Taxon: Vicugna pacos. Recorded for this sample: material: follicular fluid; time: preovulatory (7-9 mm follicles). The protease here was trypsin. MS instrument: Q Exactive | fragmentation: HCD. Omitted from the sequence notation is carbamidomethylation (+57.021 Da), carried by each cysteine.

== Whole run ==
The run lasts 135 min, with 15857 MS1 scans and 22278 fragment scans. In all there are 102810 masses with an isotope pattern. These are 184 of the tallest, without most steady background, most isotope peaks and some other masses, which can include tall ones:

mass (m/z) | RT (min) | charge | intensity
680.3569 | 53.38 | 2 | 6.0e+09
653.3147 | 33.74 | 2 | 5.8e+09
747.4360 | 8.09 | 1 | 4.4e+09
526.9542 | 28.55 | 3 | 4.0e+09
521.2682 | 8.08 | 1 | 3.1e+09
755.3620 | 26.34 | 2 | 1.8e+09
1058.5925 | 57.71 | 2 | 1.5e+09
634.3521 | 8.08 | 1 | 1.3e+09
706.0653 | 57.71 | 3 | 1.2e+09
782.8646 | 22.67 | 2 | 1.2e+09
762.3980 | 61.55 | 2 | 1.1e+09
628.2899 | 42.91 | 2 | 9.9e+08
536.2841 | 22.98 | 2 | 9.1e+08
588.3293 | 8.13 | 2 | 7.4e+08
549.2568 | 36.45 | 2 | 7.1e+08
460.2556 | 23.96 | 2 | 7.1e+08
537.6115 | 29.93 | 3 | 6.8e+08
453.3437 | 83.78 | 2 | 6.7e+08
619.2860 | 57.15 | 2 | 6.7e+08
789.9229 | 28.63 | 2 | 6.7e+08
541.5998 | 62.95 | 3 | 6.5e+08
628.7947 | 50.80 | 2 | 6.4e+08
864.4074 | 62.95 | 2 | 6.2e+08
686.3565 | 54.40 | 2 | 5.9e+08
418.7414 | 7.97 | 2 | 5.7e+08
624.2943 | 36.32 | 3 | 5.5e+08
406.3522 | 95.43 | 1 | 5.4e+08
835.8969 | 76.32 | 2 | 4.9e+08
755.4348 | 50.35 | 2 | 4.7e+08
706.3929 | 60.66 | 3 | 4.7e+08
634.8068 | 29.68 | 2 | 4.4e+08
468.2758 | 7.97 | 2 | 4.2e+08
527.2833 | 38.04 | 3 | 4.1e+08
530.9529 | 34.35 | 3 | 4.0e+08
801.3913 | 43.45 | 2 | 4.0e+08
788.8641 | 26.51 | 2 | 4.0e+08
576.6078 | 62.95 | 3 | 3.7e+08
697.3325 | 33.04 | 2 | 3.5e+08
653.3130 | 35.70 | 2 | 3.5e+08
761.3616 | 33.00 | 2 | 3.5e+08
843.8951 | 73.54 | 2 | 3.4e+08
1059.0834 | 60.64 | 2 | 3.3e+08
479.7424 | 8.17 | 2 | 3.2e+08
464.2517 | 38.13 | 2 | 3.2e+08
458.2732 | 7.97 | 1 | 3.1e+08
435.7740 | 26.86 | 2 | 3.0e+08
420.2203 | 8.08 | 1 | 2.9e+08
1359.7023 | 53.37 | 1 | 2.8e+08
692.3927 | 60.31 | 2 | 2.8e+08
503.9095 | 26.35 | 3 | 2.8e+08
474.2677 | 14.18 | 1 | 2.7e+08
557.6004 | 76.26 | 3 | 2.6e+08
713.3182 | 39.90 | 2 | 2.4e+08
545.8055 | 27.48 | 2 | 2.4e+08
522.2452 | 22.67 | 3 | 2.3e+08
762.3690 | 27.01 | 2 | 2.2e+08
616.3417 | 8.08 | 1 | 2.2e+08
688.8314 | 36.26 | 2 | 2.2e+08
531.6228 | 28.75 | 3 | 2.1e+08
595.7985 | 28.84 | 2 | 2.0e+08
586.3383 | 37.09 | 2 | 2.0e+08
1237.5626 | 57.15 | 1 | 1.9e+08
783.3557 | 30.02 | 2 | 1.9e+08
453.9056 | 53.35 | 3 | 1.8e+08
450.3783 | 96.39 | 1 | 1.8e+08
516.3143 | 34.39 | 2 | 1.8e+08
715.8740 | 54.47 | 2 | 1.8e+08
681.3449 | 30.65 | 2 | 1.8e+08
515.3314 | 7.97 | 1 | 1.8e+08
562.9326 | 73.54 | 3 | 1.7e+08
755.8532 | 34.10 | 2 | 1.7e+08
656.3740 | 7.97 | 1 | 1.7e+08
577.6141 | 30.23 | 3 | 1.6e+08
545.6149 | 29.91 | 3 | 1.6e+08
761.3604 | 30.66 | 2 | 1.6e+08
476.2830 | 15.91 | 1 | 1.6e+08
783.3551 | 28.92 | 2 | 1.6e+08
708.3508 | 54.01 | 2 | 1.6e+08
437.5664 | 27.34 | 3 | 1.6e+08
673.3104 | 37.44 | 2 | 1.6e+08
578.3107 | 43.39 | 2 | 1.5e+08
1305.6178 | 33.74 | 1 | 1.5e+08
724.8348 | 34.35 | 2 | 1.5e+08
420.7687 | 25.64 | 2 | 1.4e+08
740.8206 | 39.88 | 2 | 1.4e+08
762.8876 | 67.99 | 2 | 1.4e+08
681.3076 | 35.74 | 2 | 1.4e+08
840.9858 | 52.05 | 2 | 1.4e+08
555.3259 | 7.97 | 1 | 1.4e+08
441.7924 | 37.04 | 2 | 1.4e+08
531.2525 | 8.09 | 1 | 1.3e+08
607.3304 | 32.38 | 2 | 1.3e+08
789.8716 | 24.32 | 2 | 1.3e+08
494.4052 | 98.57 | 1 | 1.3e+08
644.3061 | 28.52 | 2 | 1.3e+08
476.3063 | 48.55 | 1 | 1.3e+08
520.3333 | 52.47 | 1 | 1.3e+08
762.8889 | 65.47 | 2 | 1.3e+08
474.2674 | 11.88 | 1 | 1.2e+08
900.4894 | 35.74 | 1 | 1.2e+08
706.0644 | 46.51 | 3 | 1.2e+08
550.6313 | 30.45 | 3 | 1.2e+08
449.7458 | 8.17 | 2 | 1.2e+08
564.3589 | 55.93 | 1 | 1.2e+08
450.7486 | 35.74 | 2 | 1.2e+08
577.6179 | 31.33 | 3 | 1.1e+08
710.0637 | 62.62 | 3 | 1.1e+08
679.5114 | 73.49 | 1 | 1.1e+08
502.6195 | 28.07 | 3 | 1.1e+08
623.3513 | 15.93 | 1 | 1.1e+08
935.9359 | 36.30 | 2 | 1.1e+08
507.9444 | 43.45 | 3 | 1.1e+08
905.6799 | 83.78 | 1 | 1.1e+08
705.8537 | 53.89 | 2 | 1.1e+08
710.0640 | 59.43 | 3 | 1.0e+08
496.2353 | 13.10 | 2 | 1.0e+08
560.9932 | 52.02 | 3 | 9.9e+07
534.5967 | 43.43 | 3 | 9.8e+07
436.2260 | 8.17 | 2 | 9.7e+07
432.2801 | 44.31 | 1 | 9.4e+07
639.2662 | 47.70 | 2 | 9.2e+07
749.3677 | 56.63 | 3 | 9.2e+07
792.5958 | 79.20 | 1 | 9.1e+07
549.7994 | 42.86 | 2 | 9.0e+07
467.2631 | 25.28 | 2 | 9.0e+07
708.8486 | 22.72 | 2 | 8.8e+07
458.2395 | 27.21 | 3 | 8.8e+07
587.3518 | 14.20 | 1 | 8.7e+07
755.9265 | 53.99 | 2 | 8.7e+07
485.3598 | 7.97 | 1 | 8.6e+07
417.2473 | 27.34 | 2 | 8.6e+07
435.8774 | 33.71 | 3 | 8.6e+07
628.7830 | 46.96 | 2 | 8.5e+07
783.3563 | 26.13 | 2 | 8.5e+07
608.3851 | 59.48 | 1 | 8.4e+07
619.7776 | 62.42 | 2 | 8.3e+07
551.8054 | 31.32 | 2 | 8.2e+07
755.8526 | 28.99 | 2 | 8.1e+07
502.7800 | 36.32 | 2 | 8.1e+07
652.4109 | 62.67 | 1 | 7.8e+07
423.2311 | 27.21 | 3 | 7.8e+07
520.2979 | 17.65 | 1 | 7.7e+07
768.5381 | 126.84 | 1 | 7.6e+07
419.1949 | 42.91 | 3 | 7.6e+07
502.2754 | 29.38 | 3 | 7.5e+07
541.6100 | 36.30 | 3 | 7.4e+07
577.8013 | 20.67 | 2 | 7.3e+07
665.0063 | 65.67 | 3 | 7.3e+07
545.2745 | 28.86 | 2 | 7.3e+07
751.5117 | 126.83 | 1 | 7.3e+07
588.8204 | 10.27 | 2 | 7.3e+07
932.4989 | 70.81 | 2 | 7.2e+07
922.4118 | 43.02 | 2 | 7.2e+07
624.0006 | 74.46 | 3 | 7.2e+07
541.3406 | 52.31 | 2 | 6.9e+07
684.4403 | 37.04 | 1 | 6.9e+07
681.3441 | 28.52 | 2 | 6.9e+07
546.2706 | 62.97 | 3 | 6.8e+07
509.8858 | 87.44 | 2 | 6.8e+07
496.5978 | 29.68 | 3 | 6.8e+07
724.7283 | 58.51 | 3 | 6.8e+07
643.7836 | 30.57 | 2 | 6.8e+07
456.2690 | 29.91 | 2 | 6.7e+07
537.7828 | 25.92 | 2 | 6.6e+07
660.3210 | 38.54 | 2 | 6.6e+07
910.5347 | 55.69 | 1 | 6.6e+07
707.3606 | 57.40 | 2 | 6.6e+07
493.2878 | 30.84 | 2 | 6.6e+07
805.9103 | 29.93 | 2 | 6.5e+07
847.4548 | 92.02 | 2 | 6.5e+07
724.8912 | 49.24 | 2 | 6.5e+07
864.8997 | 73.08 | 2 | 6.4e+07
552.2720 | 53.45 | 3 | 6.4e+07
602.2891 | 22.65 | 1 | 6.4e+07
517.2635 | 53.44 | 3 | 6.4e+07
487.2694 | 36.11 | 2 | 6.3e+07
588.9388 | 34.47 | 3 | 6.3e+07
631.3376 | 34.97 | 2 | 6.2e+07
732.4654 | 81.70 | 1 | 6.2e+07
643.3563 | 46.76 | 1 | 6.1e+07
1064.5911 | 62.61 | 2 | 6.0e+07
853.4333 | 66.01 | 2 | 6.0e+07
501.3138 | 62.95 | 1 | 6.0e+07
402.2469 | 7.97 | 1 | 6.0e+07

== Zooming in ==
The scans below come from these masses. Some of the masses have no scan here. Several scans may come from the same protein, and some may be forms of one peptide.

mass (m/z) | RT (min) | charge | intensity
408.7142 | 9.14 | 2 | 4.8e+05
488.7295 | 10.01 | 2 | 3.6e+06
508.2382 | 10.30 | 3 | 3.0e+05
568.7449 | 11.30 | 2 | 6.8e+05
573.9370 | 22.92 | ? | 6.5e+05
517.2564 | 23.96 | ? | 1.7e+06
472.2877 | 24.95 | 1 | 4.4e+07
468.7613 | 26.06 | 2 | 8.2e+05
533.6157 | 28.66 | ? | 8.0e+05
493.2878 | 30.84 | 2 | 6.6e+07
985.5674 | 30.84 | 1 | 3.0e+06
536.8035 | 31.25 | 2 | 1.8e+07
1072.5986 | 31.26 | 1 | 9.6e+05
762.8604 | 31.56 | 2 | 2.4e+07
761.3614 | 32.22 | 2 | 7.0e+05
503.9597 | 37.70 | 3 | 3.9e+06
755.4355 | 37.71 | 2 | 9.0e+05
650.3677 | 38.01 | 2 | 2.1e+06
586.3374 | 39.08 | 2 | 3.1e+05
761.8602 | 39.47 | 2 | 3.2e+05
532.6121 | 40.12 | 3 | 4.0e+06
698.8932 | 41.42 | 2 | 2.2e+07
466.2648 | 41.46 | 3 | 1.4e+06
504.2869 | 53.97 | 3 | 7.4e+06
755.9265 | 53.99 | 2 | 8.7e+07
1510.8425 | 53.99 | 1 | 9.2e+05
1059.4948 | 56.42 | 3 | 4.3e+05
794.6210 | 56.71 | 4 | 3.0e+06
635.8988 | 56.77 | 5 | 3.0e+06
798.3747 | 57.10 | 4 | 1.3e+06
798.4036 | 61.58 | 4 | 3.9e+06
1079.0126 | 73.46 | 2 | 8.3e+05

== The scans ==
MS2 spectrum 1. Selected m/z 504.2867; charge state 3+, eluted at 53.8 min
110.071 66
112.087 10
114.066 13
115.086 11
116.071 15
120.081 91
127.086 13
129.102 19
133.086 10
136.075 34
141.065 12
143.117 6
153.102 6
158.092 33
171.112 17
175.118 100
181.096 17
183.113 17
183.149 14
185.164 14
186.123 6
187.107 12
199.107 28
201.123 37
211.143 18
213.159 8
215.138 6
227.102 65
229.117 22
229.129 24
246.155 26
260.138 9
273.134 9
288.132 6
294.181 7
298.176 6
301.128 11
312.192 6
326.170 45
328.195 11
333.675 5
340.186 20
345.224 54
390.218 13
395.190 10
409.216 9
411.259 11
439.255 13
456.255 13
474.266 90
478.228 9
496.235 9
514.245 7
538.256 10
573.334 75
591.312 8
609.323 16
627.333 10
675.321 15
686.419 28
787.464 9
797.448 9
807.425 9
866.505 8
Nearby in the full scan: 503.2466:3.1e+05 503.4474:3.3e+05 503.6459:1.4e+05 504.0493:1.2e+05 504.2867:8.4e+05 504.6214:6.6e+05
Ions assigned: 175.118 (y1), 246.155 (y2), 345.224 (y3), 474.266 (y4), 573.334 (y5), 686.419 (y6), 787.464 (y7), 211.143 (b2), 340.186 (b3), 439.255 (b4), 627.333 (b6), 158.092 (y1-NH3), 229.129 (y2-NH3), 328.195 (y3-NH3), 456.255 (y4-H2O), 866.505 (y8-H2O), 609.323 (b6-H2O), 807.425 (b8-H2O), 183.149 (a2), 312.192 (a3), 411.259 (a4), 143.117 (internal-VA-CO), 171.112 (internal-VA), 181.096 (internal-TP-H2O), 185.164 (internal-LV-CO), 187.107 (internal-VS), 199.107 (internal-TP), 201.123 (internal-Q[Deamidated]V-CO), 213.159 (internal-LV), 215.138 (internal-TL), 227.102 (internal-PQ[Deamidated]), 229.117 (internal-Q[Deamidated]V), 326.170 (internal-PQ[Deamidated]V), 514.245 (internal-PQ[Deamidated]VST), 112.087 (imm(R-NH3))
Rank 1: LPQ[Deamidated]VSTPTLVEVAR (0.99)

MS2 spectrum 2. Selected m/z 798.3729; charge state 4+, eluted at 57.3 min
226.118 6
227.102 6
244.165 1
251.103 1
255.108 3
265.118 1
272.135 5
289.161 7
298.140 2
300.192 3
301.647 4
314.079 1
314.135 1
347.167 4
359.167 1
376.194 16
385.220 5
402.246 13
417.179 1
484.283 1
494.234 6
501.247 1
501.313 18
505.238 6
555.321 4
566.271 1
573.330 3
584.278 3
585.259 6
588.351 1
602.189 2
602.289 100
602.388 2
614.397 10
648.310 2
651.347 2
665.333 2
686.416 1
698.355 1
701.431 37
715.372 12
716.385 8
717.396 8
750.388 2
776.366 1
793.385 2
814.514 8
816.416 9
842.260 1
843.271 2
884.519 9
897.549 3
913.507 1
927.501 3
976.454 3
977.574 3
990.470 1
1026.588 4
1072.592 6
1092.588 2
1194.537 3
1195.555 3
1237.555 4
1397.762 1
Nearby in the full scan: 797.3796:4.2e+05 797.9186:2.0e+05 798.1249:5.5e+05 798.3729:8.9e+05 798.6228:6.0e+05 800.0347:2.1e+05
Ions assigned: 289.161 (y2), 402.246 (y3), 501.313 (y4), 614.397 (y5), 701.431 (y6), 814.514 (y7), 977.574 (y8), 272.135 (y2-NH3), 385.220 (y3-NH3), 484.283 (y4-NH3), 300.192 (internal-SLV), 314.135 (internal-PES), 359.167 (internal-SN[Deamidated]R), 585.259 (internal-PESN[Deamidated]R)
Rank 1: VGTKCCTLPESN[Deamidated]RM[Oxidation]SCAEDYLSLVLNR (0.60); alternatively VGTKCCTLPESNRM[Oxidation]SCAEDYLSLVLNR picked at isotope +1 (0.30)
A deamidated peptide is hard to tell from a heavier isotope of the unmodified one.

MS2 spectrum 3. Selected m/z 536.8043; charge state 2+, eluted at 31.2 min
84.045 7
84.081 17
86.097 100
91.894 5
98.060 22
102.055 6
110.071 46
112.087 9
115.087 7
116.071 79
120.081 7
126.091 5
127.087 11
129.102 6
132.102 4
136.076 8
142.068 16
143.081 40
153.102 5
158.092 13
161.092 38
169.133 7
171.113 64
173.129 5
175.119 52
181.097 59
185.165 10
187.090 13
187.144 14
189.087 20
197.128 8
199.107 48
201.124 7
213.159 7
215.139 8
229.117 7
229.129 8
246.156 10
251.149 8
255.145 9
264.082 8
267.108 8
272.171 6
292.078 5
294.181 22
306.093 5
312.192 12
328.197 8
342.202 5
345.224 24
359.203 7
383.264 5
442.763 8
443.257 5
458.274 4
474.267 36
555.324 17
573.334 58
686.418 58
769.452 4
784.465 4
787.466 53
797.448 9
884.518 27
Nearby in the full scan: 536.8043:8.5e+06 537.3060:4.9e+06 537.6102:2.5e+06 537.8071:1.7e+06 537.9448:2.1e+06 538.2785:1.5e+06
Against scan 1, this peptide measures about 438.24 Da lighter. Recurring here: that scan's y1, y2, y3, y4, y5, y6 and y7. Moved by the same mass: scan 1's b6 to 189.087 (b2 here).
Ions assigned: 175.119 (y1), 246.156 (y2), 345.224 (y3), 474.267 (y4), 573.334 (y5), 686.418 (y6), 787.466 (y7), 884.518 (y8), 442.763 (y8(2+)), 189.087 (b2), 158.092 (y1-NH3), 229.129 (y2-NH3), 328.197 (y3-NH3), 555.324 (y5-H2O), 769.452 (y7-H2O), 161.092 (a2), 171.113 (internal-VA), 181.097 (internal-TP-H2O), 185.165 (internal-LV-CO), 187.144 (internal-TL-CO), 197.128 (internal-TL-H2O), 199.107 (internal-TP), 201.124 (internal-VE-CO), 213.159 (internal-LV), 215.139 (internal-TL), 229.117 (internal-VE), 294.181 (internal-PTL-H2O), 312.192 (internal-PTL), 342.202 (internal-LVE), 84.045 (imm(E-H2O)), 86.097 (imm(L/I)), 102.055 (imm(E)), 112.087 (imm(R-NH3))
Rank 1: STPTLVEVAR (0.99)

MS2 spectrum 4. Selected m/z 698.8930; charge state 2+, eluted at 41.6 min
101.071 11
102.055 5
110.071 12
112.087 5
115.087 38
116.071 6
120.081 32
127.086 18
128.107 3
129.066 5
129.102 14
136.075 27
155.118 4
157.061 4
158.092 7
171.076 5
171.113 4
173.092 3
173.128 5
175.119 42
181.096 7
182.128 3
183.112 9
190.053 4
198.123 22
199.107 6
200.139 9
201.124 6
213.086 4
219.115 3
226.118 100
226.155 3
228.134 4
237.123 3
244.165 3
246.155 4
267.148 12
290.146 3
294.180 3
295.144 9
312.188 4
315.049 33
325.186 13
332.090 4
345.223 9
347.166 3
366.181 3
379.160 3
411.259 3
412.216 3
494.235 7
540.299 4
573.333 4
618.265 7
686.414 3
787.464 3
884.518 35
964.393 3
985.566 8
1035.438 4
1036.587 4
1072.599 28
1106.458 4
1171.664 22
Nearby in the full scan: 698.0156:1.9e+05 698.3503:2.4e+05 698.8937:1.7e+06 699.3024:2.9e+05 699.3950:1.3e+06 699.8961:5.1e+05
Compared with scan 3, this peptide measures about 324.18 Da heavier. The peaks in common include scan 3's y1, y2, y3, y5, y6, y7 and y8.
Ions assigned: 175.119 (y1), 246.155 (y2), 345.223 (y3), 573.333 (y5), 686.414 (y6), 787.464 (y7), 884.518 (y8), 985.566 (y9), 1072.599 (y10), 1171.664 (y11), 226.118 (b2), 325.186 (b3), 412.216 (b4), 158.092 (y1-NH3), 198.123 (a2), 171.113 (internal-VA), 181.096 (internal-TP-H2O), 199.107 (internal-TP), 200.139 (internal-QV-CO), 228.134 (internal-QV), 294.180 (internal-PTL-H2O), 312.188 (internal-PTL), 411.259 (internal-PTLV), 540.299 (internal-PTLVE), 101.071 (imm(Q)), 102.055 (imm(E)), 112.087 (imm(R-NH3))
Rank 1: PQVSTPTLVEVAR (0.99)

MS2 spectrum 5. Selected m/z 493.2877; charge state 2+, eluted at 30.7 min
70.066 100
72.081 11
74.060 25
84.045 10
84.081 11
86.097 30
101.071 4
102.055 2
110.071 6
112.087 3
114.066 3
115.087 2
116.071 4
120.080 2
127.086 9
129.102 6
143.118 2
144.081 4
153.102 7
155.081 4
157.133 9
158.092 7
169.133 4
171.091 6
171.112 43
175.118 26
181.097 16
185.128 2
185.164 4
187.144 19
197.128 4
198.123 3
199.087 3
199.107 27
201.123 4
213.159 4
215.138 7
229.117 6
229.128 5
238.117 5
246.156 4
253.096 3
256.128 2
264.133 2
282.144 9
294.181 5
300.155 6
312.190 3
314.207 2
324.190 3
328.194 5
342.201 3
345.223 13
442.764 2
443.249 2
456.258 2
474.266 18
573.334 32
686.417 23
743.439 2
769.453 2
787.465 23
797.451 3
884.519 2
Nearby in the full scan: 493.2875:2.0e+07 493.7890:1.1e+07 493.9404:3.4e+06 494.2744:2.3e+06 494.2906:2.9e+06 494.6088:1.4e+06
Against scan 3, this peptide measures about 87.03 Da lighter. The peaks in common include scan 3's y2, y3, y4, y5, y6, y7, y8 and y8(2+).
Ions assigned: 175.118 (y1), 246.156 (y2), 345.223 (y3), 474.266 (y4), 573.334 (y5), 686.417 (y6), 787.465 (y7), 884.519 (y8), 442.764 (y8(2+)), 199.107 (b2), 300.155 (b3), 158.092 (y1-NH3), 229.128 (y2-NH3), 328.194 (y3-NH3), 456.258 (y4-H2O), 769.453 (y7-H2O), 181.097 (b2-H2O), 282.144 (b3-H2O), 74.060 (a1), 171.112 (a2), 185.164 (internal-LV-CO), 187.144 (internal-TL-CO), 197.128 (internal-TL-H2O), 201.123 (internal-VE-CO), 213.159 (internal-LV), 215.138 (internal-TL), 229.117 (internal-VE), 294.181 (internal-PTL-H2O), 312.190 (internal-PTL), 314.207 (internal-TLV), 324.190 (internal-LVE-H2O), 342.201 (internal-LVE), 443.249 (internal-TLVE), 70.066 (imm(P)), 72.081 (imm(V)), 84.045 (imm(E-H2O)), 86.097 (imm(L/I)), 102.055 (imm(E)), 112.087 (imm(R-NH3))
Rank 1: TPTLVEVAR (0.99)

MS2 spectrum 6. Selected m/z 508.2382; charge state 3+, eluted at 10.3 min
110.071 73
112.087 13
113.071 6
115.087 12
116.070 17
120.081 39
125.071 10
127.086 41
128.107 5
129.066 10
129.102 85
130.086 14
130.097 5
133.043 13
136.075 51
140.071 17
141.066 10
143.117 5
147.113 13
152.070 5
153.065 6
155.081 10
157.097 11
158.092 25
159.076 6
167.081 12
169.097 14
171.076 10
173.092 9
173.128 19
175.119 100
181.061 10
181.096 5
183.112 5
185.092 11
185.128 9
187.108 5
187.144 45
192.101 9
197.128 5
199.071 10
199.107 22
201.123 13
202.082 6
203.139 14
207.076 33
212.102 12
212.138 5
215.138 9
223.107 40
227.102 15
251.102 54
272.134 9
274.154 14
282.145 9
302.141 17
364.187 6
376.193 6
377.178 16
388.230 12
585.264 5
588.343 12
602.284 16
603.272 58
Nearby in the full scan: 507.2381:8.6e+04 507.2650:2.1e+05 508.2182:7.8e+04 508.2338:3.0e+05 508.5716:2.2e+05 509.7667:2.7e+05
Ions assigned: 175.119 (y1), 377.178 (y3), 603.272 (y5), 302.141 (y5(2+)), 157.097 (b2), 158.092 (y1-NH3), 272.134 (y2-H2O), 585.264 (y5-H2O), 129.102 (a2), 112.087 (imm(R-NH3)), 133.043 (imm(C(cam)))
Rank 1: VGTKCCTLPESN[Deamidated]R (0.40)

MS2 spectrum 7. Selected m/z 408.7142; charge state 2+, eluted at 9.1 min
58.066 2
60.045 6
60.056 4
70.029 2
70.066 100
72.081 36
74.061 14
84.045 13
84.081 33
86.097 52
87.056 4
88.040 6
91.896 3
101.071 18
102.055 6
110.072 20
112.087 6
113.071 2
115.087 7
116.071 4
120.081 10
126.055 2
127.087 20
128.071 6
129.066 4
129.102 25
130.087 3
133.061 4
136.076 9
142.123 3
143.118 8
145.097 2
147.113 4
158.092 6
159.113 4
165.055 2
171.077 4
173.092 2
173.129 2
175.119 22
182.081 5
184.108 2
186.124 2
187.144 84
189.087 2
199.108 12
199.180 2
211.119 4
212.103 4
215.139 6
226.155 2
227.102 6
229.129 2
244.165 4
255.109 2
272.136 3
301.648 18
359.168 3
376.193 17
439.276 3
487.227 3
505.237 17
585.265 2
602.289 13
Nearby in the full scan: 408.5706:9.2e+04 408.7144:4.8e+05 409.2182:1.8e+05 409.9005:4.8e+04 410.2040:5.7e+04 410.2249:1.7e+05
Ions assigned: 175.119 (y1), 376.193 (y3), 505.237 (y4), 602.289 (y5), 301.648 (y5(2+)), 215.139 (b2), 158.092 (y1-NH3), 272.136 (y2-NH3), 359.168 (y3-NH3), 487.227 (y4-H2O), 585.265 (y5-NH3), 74.061 (a1), 187.144 (a2), 199.108 (internal-PE-CO), 227.102 (internal-PE), 60.045 (imm(S)), 70.066 (imm(P)), 84.045 (imm(E-H2O)), 86.097 (imm(L/I)), 87.056 (imm(N)), 102.055 (imm(E)), 112.087 (imm(R-NH3))
Rank 1: TLPESNR (0.90)

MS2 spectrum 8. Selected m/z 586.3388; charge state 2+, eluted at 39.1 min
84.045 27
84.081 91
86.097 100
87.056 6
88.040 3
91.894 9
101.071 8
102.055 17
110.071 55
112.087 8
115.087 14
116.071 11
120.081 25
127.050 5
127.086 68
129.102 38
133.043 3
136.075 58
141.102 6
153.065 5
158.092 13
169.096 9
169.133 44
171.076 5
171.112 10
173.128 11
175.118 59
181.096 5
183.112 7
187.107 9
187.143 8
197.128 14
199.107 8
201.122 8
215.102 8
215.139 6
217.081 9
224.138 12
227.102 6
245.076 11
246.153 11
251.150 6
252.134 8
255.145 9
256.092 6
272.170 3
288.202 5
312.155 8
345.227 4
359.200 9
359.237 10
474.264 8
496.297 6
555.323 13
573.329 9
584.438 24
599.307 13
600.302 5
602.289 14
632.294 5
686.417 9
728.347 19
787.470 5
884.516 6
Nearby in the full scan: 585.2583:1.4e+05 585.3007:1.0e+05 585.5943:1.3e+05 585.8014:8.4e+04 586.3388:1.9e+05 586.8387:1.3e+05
Compared with scan 3, this peptide measures about 99.07 Da heavier. Recurring here: scan 3's y1, y2, y3, y4, y5, y6, y7 and y8.
Ions assigned: 175.118 (y1), 246.153 (y2), 345.227 (y3), 474.264 (y4), 573.329 (y5), 686.417 (y6), 787.470 (y7), 884.516 (y8), 187.107 (b2), 158.092 (y1-NH3), 555.323 (y5-H2O), 169.096 (b2-H2O), 84.045 (imm(E-H2O)), 86.097 (imm(L/I)), 102.055 (imm(E)), 112.087 (imm(R-NH3))
Rank 1: VSTPTLVEVAR (0.99)

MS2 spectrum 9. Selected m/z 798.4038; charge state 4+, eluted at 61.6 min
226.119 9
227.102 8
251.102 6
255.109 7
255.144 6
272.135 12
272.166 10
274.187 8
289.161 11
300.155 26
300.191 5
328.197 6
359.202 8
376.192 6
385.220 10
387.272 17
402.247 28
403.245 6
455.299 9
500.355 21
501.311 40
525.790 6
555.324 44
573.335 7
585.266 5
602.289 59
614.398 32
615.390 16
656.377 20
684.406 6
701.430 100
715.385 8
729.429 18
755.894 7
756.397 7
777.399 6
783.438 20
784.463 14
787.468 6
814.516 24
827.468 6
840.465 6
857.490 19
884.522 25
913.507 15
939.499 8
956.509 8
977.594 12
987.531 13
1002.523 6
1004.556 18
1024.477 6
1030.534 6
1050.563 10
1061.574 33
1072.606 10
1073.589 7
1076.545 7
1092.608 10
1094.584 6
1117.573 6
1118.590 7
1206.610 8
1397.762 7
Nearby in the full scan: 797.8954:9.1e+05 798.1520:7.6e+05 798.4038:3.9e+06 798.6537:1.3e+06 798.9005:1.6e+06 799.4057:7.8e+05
Ions assigned: 272.166 (y2), 359.202 (y3), 555.324 (y5), 656.377 (y6), 784.463 (y7), 913.507 (y8), 1050.563 (y9), 525.790 (y9(2+)), 255.144 (y2-NH3)
Rank 1: MSCAEDYLSLVLN[Deamidated]RLCVLHEKTPVSPR picked at isotope +2 (0.85)

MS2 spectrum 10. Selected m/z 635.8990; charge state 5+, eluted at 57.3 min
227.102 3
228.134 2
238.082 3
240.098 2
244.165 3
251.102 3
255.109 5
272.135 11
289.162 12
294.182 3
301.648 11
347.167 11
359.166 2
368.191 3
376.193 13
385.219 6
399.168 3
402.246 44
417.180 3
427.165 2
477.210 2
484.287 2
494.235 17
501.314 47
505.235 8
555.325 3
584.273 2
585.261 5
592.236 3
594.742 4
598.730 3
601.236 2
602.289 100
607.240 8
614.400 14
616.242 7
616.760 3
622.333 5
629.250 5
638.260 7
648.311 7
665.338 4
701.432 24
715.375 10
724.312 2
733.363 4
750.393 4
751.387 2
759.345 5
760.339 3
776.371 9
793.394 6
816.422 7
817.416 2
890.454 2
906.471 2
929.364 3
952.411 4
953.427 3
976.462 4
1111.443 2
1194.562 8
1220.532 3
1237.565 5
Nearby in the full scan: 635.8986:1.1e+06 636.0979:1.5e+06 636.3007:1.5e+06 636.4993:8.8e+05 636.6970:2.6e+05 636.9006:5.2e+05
Ions assigned: 289.162 (y2), 402.246 (y3), 501.314 (y4), 614.400 (y5), 701.432 (y6), 584.273 (y24(5+)), 272.135 (y2-NH3), 385.219 (y3-NH3), 484.287 (y4-NH3), 359.166 (internal-SN[Deamidated]R), 585.261 (internal-PESN[Deamidated]R)
Rank 1: VGTKCCTLPESN[Deamidated]RMSCAEDYLSLVLNR picked at isotope +1 (0.55)

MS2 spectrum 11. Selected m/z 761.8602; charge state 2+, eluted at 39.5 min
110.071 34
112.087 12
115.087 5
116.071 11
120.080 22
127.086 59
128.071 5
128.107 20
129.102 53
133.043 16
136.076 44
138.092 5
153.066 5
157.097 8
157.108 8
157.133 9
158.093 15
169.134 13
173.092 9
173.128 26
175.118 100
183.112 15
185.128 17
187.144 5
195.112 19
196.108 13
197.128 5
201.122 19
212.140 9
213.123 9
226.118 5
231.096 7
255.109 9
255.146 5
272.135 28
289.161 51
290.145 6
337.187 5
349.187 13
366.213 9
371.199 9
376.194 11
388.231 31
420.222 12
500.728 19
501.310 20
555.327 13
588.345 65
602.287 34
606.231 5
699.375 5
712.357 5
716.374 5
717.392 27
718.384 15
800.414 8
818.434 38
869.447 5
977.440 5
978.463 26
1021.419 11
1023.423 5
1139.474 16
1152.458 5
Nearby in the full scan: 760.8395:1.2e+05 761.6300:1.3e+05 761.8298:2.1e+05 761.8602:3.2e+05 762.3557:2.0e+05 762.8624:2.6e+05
Ions assigned: 175.118 (y1), 289.161 (y2), 376.194 (y3), 602.287 (y5), 157.097 (b2), 157.108 (y1-H2O), 158.093 (y1-NH3), 272.135 (y2-NH3), 349.187 (y6-H2O(2+)), 500.728 (b9-NH3(2+)), 129.102 (a2), 112.087 (imm(R-NH3)), 133.043 (imm(C(cam)))
Rank 1: VGTKCCTLPESNR picked at isotope +1 (0.40)

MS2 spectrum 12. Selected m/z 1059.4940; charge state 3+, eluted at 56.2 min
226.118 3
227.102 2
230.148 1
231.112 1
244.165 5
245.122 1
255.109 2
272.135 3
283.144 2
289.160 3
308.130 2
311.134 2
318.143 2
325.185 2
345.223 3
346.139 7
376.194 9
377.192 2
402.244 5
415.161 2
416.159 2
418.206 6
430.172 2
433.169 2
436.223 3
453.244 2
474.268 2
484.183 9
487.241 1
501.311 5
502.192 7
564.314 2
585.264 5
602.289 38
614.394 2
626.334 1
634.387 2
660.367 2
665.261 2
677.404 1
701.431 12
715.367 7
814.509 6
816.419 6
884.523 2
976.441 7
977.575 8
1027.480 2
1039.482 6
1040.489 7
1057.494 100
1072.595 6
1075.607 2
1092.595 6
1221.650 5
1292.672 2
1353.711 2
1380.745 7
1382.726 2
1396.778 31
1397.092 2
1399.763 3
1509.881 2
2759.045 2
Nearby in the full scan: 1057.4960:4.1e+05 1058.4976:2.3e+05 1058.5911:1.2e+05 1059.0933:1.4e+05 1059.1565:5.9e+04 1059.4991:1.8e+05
Ions assigned: 289.160 (y2), 402.244 (y3), 501.311 (y4), 614.394 (y5), 701.431 (y6), 814.509 (y7), 977.575 (y8), 1092.595 (y9), 1221.650 (y10), 1292.672 (y11), 272.135 (y2-NH3), 230.148 (a3)
Rank 1: VGTKCCTLPESN[Deamidated]RMSCAEDYLSLVLNR picked at isotope +2 (0.85); alternatively VGTKCCTLPESNRMSCAEDYLSLVLNR picked at isotope +3 (0.05)
A deamidated peptide is hard to tell from a heavier isotope of the unmodified one.

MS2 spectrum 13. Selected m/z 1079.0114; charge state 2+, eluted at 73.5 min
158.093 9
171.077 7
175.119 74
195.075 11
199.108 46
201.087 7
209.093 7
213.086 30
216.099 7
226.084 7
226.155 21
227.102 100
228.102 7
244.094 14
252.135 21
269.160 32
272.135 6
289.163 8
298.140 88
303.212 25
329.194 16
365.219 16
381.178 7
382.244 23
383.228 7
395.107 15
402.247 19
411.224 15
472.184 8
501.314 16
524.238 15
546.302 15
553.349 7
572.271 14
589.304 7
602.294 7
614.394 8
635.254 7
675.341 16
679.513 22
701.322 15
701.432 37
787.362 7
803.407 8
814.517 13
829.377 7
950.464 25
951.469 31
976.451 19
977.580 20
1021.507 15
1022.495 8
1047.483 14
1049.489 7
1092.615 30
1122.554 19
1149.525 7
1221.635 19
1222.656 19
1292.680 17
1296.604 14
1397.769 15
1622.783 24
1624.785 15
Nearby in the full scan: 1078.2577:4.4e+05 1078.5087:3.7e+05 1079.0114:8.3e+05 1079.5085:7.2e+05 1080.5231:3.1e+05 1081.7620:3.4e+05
Ions assigned: 175.119 (y1), 289.163 (y2), 402.247 (y3), 501.314 (y4), 614.394 (y5), 701.432 (y6), 814.517 (y7), 977.580 (y8), 1092.615 (y9), 1292.680 (y11), 158.093 (y1-NH3), 272.135 (y2-NH3)
Rank 1: ESNRMSCAEDYLSLVLNR (0.99)

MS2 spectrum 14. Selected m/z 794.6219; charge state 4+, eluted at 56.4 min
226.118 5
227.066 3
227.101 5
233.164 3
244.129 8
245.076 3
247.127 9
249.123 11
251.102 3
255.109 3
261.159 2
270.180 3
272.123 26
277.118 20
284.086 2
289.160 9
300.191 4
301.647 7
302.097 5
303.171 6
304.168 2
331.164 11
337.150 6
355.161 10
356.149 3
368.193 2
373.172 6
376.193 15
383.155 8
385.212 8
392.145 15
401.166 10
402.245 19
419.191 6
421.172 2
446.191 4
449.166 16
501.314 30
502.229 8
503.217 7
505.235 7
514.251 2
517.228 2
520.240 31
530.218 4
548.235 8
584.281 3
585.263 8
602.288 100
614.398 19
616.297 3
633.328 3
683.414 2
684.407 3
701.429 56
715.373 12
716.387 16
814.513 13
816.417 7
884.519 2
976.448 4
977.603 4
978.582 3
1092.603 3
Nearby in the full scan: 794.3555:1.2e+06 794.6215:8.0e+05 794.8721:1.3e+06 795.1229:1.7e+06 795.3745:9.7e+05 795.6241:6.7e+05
Ions assigned: 289.160 (y2), 402.245 (y3), 501.314 (y4), 614.398 (y5), 701.429 (y6), 814.513 (y7), 1092.603 (y9), 502.229 (b13(3+)), 683.414 (y6-H2O), 684.407 (y6-NH3), 300.191 (internal-SLV), 449.166 (internal-KCC), 585.263 (internal-PESN[Deamidated]R)
Rank 1: VGTKCCTLPESN[Deamidated]RMSCAEDYLSLVLNR picked at isotope +1 (0.85)

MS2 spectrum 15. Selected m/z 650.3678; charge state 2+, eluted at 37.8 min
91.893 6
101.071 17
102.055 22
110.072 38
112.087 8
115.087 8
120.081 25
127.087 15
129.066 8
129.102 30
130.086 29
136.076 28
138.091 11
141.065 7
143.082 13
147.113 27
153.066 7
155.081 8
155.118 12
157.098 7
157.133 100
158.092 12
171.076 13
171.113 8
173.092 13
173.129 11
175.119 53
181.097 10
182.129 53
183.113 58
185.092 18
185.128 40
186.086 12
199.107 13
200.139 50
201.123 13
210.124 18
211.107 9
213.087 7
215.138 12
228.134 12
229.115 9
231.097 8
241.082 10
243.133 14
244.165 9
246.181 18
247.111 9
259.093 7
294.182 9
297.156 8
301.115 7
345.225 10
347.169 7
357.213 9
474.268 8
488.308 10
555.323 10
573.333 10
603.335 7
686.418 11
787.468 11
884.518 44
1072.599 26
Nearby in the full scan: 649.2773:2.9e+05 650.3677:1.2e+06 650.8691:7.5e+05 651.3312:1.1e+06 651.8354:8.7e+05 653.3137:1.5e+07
Relative to scan 4, the neutral mass is about 97.05 Da lighter. Shared peaks include that scan's y1, y3, y5, y6, y7, y8 and y10. Shifted by that mass: scan 4's b3 to 228.134 (b2 here).
Ions assigned: 175.119 (y1), 345.225 (y3), 474.268 (y4), 573.333 (y5), 686.418 (y6), 787.468 (y7), 884.518 (y8), 1072.599 (y10), 228.134 (b2), 158.092 (y1-NH3), 555.323 (y5-H2O), 210.124 (b2-H2O), 211.107 (b2-NH3), 297.156 (b3-H2O), 101.071 (a1), 200.139 (a2), 102.055 (imm(E)), 112.087 (imm(R-NH3))
Rank 1: QVSTPTLVEVAR (0.99)

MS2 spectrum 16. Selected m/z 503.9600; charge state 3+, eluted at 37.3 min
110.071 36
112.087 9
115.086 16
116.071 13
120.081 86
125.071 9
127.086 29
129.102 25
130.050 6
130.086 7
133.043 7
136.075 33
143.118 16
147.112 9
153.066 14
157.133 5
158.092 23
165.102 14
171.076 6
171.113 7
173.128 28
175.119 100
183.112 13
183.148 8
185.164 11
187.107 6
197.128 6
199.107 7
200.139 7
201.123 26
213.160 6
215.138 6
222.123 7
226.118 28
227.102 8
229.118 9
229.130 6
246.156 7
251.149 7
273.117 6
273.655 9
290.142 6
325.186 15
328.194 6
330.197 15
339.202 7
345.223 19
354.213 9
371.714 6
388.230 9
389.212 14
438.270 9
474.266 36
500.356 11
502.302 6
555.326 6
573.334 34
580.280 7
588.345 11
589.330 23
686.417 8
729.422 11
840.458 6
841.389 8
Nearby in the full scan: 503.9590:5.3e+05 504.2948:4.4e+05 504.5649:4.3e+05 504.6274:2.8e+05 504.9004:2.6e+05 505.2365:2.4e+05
Compared with scan 1, the neutral mass is about 0.98 Da lighter. Recurring here: scan 1's y1, y2, y3, y4, y5 and y6. Moved by the same mass: that scan's b3 to 339.202, b4 to 438.270.
Ions assigned: 175.119 (y1), 246.156 (y2), 345.223 (y3), 474.266 (y4), 573.334 (y5), 686.417 (y6), 339.202 (b3), 438.270 (b4), 158.092 (y1-NH3), 229.130 (y2-NH3), 328.194 (y3-NH3), 555.326 (y5-H2O), 183.148 (a2), 325.186 (internal-PQV), 112.087 (imm(R-NH3))
Rank 1: LPQVSTPTLVEVAR (0.99)

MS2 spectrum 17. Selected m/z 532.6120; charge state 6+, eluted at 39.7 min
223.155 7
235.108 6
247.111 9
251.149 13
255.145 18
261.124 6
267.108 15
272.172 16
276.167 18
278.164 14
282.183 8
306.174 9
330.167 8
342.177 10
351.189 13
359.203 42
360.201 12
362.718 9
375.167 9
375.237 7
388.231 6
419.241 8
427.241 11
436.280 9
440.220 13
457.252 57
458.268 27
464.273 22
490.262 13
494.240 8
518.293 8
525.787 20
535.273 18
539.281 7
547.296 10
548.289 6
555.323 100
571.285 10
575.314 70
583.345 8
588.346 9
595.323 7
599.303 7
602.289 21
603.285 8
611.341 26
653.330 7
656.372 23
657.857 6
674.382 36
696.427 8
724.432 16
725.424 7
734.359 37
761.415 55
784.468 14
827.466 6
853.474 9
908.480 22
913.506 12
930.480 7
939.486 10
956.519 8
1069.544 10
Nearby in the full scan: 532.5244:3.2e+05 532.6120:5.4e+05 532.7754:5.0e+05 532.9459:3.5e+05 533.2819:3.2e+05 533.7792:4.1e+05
Ions assigned: 272.172 (y2), 359.203 (y3), 458.268 (y4), 555.323 (y5), 278.164 (y5(2+)), 656.372 (y6), 784.468 (y7), 913.506 (y8), 457.252 (y8(2+)), 525.787 (y9(2+)), 255.145 (y2-NH3), 342.177 (y3-NH3)
Rank 1: MSCAEDYLSLVLNRLCVLHEKTPVSPR picked at isotope +3 (0.85)

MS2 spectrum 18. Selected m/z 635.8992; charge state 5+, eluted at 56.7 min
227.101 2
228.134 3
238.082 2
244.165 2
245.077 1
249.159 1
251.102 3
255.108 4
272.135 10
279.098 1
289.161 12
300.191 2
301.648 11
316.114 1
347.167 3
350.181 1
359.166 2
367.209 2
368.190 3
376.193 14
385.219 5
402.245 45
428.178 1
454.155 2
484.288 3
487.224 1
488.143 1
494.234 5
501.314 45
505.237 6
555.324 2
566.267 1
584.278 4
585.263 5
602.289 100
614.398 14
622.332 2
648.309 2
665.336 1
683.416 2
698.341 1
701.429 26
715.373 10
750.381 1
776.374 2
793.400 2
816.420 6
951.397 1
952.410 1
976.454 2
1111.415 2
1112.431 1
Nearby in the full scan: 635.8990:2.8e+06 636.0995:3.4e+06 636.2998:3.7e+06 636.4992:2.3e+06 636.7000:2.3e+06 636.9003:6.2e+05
Ions assigned: 289.161 (y2), 402.245 (y3), 501.314 (y4), 614.398 (y5), 701.429 (y6), 272.135 (y2-NH3), 385.219 (y3-NH3), 484.288 (y4-NH3), 683.416 (y6-H2O), 227.101 (internal-PE), 228.134 (internal-LN), 245.077 (internal-ED), 251.102 (internal-DY-CO), 279.098 (internal-DY), 300.191 (internal-SLV), 316.114 (internal-AED), 359.166 (internal-SN[Deamidated]R), 585.263 (internal-PESN[Deamidated]R)
Rank 1: VGTKCCTLPESN[Deamidated]RMSCAEDYLSLVLNR picked at isotope +1 (0.55)

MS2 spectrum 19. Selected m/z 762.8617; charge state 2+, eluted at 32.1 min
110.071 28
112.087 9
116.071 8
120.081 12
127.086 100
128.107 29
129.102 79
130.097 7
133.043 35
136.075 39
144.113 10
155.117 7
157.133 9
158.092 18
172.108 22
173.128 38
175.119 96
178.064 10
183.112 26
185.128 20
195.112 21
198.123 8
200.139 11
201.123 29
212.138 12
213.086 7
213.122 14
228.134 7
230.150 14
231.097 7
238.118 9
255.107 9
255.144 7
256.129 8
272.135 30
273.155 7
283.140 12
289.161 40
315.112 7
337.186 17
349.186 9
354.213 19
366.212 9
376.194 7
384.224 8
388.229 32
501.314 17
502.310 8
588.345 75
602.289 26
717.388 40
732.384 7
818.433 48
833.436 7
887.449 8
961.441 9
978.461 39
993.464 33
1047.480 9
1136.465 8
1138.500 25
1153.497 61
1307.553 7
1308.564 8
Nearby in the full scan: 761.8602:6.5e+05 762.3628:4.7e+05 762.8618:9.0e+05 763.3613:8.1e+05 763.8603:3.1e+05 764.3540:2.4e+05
Ions assigned: 175.119 (y1), 289.161 (y2), 376.194 (y3), 602.289 (y5), 158.092 (y1-NH3), 272.135 (y2-NH3), 349.186 (y6-H2O(2+)), 129.102 (a2), 230.150 (a3), 112.087 (imm(R-NH3)), 133.043 (imm(C(cam)))
Rank 1: VGTKCCTLPESNR picked at isotope +3 (0.50)

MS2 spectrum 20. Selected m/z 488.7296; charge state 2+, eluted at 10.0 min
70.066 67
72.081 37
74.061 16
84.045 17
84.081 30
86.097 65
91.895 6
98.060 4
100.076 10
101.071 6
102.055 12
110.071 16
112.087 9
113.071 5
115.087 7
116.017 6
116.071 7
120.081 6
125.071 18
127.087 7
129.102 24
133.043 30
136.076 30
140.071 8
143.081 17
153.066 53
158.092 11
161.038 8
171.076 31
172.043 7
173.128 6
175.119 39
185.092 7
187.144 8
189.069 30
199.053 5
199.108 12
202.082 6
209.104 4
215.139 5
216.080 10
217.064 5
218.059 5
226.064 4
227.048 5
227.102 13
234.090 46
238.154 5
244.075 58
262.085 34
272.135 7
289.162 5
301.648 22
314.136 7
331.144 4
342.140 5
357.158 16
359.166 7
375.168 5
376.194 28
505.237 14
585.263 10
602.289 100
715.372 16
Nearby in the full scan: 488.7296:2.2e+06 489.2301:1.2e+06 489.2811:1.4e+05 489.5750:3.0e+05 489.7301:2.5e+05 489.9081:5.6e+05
Against scan 7, this peptide measures about 160.03 Da heavier. Recurring here: scan 7's y1, y3, y4, y5 and y5(2+). Shifted by that mass: scan 7's b2 to 375.168 (b3 here).
Ions assigned: 175.119 (y1), 289.162 (y2), 376.194 (y3), 505.237 (y4), 602.289 (y5), 301.648 (y5(2+)), 715.372 (y6), 262.085 (b2), 375.168 (b3), 158.092 (y1-NH3), 272.135 (y2-NH3), 359.166 (y3-NH3), 585.263 (y5-NH3), 244.075 (b2-H2O), 357.158 (b3-H2O), 133.043 (a1), 234.090 (a2), 187.144 (internal-TL-CO), 199.108 (internal-PE-CO), 202.082 (internal-SN), 215.139 (internal-TL), 227.102 (internal-PE), 314.136 (internal-PES), 70.066 (imm(P)), 74.061 (imm(T)), 84.045 (imm(E-H2O)), 86.097 (imm(L/I)), 102.055 (imm(E)), 112.087 (imm(R-NH3))
Rank 1: CTLPESNR (0.99)

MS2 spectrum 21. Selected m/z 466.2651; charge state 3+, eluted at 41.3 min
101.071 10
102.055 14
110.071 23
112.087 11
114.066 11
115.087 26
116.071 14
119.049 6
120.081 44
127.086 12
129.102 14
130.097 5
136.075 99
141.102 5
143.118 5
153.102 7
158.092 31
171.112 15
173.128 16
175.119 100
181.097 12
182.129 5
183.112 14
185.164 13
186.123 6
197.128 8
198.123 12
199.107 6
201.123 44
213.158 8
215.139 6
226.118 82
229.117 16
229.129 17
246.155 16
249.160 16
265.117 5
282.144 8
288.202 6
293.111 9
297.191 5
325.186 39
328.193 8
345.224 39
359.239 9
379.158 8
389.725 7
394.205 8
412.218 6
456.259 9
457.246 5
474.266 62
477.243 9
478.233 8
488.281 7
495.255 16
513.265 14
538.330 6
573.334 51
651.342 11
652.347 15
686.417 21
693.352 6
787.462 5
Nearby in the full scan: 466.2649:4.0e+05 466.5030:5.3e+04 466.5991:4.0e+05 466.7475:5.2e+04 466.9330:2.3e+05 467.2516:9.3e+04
Same neutral mass as scan 4, in a different charge state and at about the same time. Recurring here: that scan's b3, b4, y1, y2, y3, y5, y6 and y7.
Ions assigned: 175.119 (y1), 246.155 (y2), 345.224 (y3), 474.266 (y4), 573.334 (y5), 686.417 (y6), 787.462 (y7), 226.118 (b2), 325.186 (b3), 412.218 (b4), 513.265 (b5), 158.092 (y1-NH3), 229.129 (y2-NH3), 456.259 (y4-H2O), 394.205 (b4-H2O), 495.255 (b5-H2O), 693.352 (b7-H2O), 198.123 (a2), 297.191 (a3), 143.118 (internal-VA-CO), 171.112 (internal-VA), 181.097 (internal-TP-H2O), 185.164 (internal-LV-CO), 197.128 (internal-TL-H2O), 199.107 (internal-TP), 201.123 (internal-VE-CO), 213.158 (internal-LV), 215.139 (internal-TL), 229.117 (internal-VE), 101.071 (imm(Q)), 102.055 (imm(E)), 112.087 (imm(R-NH3))
Rank 1: PQVSTPTLVEVAR (0.99)

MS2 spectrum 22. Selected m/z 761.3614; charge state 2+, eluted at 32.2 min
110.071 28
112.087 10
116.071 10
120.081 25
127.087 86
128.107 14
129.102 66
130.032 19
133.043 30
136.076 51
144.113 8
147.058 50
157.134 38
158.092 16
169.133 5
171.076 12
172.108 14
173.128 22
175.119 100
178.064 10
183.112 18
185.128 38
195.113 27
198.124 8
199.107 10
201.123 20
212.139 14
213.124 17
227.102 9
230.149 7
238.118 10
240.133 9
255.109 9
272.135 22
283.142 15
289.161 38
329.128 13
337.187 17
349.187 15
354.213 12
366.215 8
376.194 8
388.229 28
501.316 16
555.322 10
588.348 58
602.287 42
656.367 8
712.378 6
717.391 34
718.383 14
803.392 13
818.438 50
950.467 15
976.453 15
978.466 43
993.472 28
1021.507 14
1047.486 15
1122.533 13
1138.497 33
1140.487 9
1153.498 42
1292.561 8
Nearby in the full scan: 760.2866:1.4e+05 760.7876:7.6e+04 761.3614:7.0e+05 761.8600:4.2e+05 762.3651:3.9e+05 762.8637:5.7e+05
Relative to scan 20, the neutral mass is about 545.26 Da heavier. The peaks in common include that scan's y1, y2, y3 and y5.
Ions assigned: 175.119 (y1), 289.161 (y2), 376.194 (y3), 602.287 (y5), 976.453 (y8), 158.092 (y1-NH3), 272.135 (y2-NH3), 349.187 (y6-H2O(2+)), 240.133 (b3-H2O), 129.102 (a2), 230.149 (a3), 112.087 (imm(R-NH3)), 133.043 (imm(C(cam)))
Rank 1: VGTKCCTLPESNR (0.80)

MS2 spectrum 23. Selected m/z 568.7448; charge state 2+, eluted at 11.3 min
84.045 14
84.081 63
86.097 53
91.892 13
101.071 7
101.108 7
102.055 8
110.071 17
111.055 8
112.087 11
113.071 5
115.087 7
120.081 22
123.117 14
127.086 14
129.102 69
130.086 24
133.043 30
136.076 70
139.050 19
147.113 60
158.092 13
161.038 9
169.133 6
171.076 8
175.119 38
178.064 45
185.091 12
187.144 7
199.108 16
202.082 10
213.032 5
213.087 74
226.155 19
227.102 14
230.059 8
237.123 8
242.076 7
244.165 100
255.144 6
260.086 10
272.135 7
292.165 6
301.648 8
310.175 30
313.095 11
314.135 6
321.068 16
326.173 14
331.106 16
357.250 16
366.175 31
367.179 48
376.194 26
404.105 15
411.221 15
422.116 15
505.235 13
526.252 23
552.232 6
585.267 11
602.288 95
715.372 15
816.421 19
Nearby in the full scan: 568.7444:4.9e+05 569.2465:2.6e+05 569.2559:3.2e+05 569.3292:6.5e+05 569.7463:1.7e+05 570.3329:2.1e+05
Relative to scan 20, the neutral mass is about 160.03 Da heavier. The peaks in common include scan 20's y1, y3, y4, y5, y5(2+) and y6. Moved by the same mass: that scan's b2 to 422.116 (b3 here).
Ions assigned: 175.119 (y1), 376.194 (y3), 505.235 (y4), 602.288 (y5), 301.648 (y5(2+)), 715.372 (y6), 816.421 (y7), 321.068 (b2), 422.116 (b3), 158.092 (y1-NH3), 272.135 (y2-NH3), 585.267 (y5-NH3), 404.105 (b3-H2O), 133.043 (a1), 314.135 (internal-PES), 84.045 (imm(E-H2O)), 86.097 (imm(L/I)), 102.055 (imm(E)), 112.087 (imm(R-NH3))
Rank 1: CCTLPESNR (0.99)

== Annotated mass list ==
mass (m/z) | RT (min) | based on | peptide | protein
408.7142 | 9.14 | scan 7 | TLPESNR | ALB
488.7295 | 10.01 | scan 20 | CTLPESNR | ALB
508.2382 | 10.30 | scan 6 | VGTKCCTLPESN[Deamidated]R (only a guess) | ALB, if the peptide is right
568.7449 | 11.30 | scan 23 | CCTLPESNR | ALB
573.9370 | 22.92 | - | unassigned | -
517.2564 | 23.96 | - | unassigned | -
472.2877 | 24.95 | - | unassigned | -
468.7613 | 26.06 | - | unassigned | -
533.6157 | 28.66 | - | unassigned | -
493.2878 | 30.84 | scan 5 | TPTLVEVAR | ALB
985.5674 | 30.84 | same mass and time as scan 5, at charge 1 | TPTLVEVAR | ALB
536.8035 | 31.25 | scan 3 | STPTLVEVAR | ALB
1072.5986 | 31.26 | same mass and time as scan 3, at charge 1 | STPTLVEVAR | ALB
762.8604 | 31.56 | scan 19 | VGTKCCTLPESNR picked at isotope +3 (uncertain) | ALB, if the peptide is right
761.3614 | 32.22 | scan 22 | VGTKCCTLPESNR (uncertain) | ALB, if the peptide is right
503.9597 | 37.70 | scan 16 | LPQVSTPTLVEVAR | ALB
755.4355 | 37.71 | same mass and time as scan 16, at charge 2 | LPQVSTPTLVEVAR | ALB
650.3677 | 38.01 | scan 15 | QVSTPTLVEVAR | ALB
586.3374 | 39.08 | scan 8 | VSTPTLVEVAR | ALB
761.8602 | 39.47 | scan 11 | VGTKCCTLPESNR picked at isotope +1 (only a guess) | ALB, if the peptide is right
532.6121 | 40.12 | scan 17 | MSCAEDYLSLVLNRLCVLHEKTPVSPR picked at isotope +3 | ALB
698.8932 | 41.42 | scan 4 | PQVSTPTLVEVAR | ALB
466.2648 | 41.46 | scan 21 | PQVSTPTLVEVAR | ALB
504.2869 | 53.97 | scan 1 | LPQ[Deamidated]VSTPTLVEVAR | ALB
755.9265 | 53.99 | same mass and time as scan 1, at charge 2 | LPQ[Deamidated]VSTPTLVEVAR | ALB
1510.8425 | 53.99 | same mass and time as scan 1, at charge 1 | LPQ[Deamidated]VSTPTLVEVAR | ALB
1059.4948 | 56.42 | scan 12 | VGTKCCTLPESN[Deamidated]RMSCAEDYLSLVLNR picked at isotope +2 | ALB
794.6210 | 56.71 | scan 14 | VGTKCCTLPESN[Deamidated]RMSCAEDYLSLVLNR picked at isotope +1 | ALB
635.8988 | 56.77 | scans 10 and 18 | VGTKCCTLPESN[Deamidated]RMSCAEDYLSLVLNR picked at isotope +1 (uncertain) | ALB, if the peptide is right
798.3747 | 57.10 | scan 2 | VGTKCCTLPESN[Deamidated]RM[Oxidation]SCAEDYLSLVLNR (uncertain) | ALB
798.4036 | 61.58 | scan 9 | MSCAEDYLSLVLN[Deamidated]RLCVLHEKTPVSPR picked at isotope +2 | ALB
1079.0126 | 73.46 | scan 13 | ESNRMSCAEDYLSLVLNR | ALB

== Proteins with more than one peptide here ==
- Scans 1, 2, 3, 4, 5, 7, 8, 9, 12, 13, 14, 15, 16, 17, 20, 21 and 23: 12 peptides of Albumin (ALB, A0A6I9IHM8). These scans cover residues 438-451 and 456-495 of its 607 residues. Scans 6, 10, 11, 18, 19 and 22 may belong here too.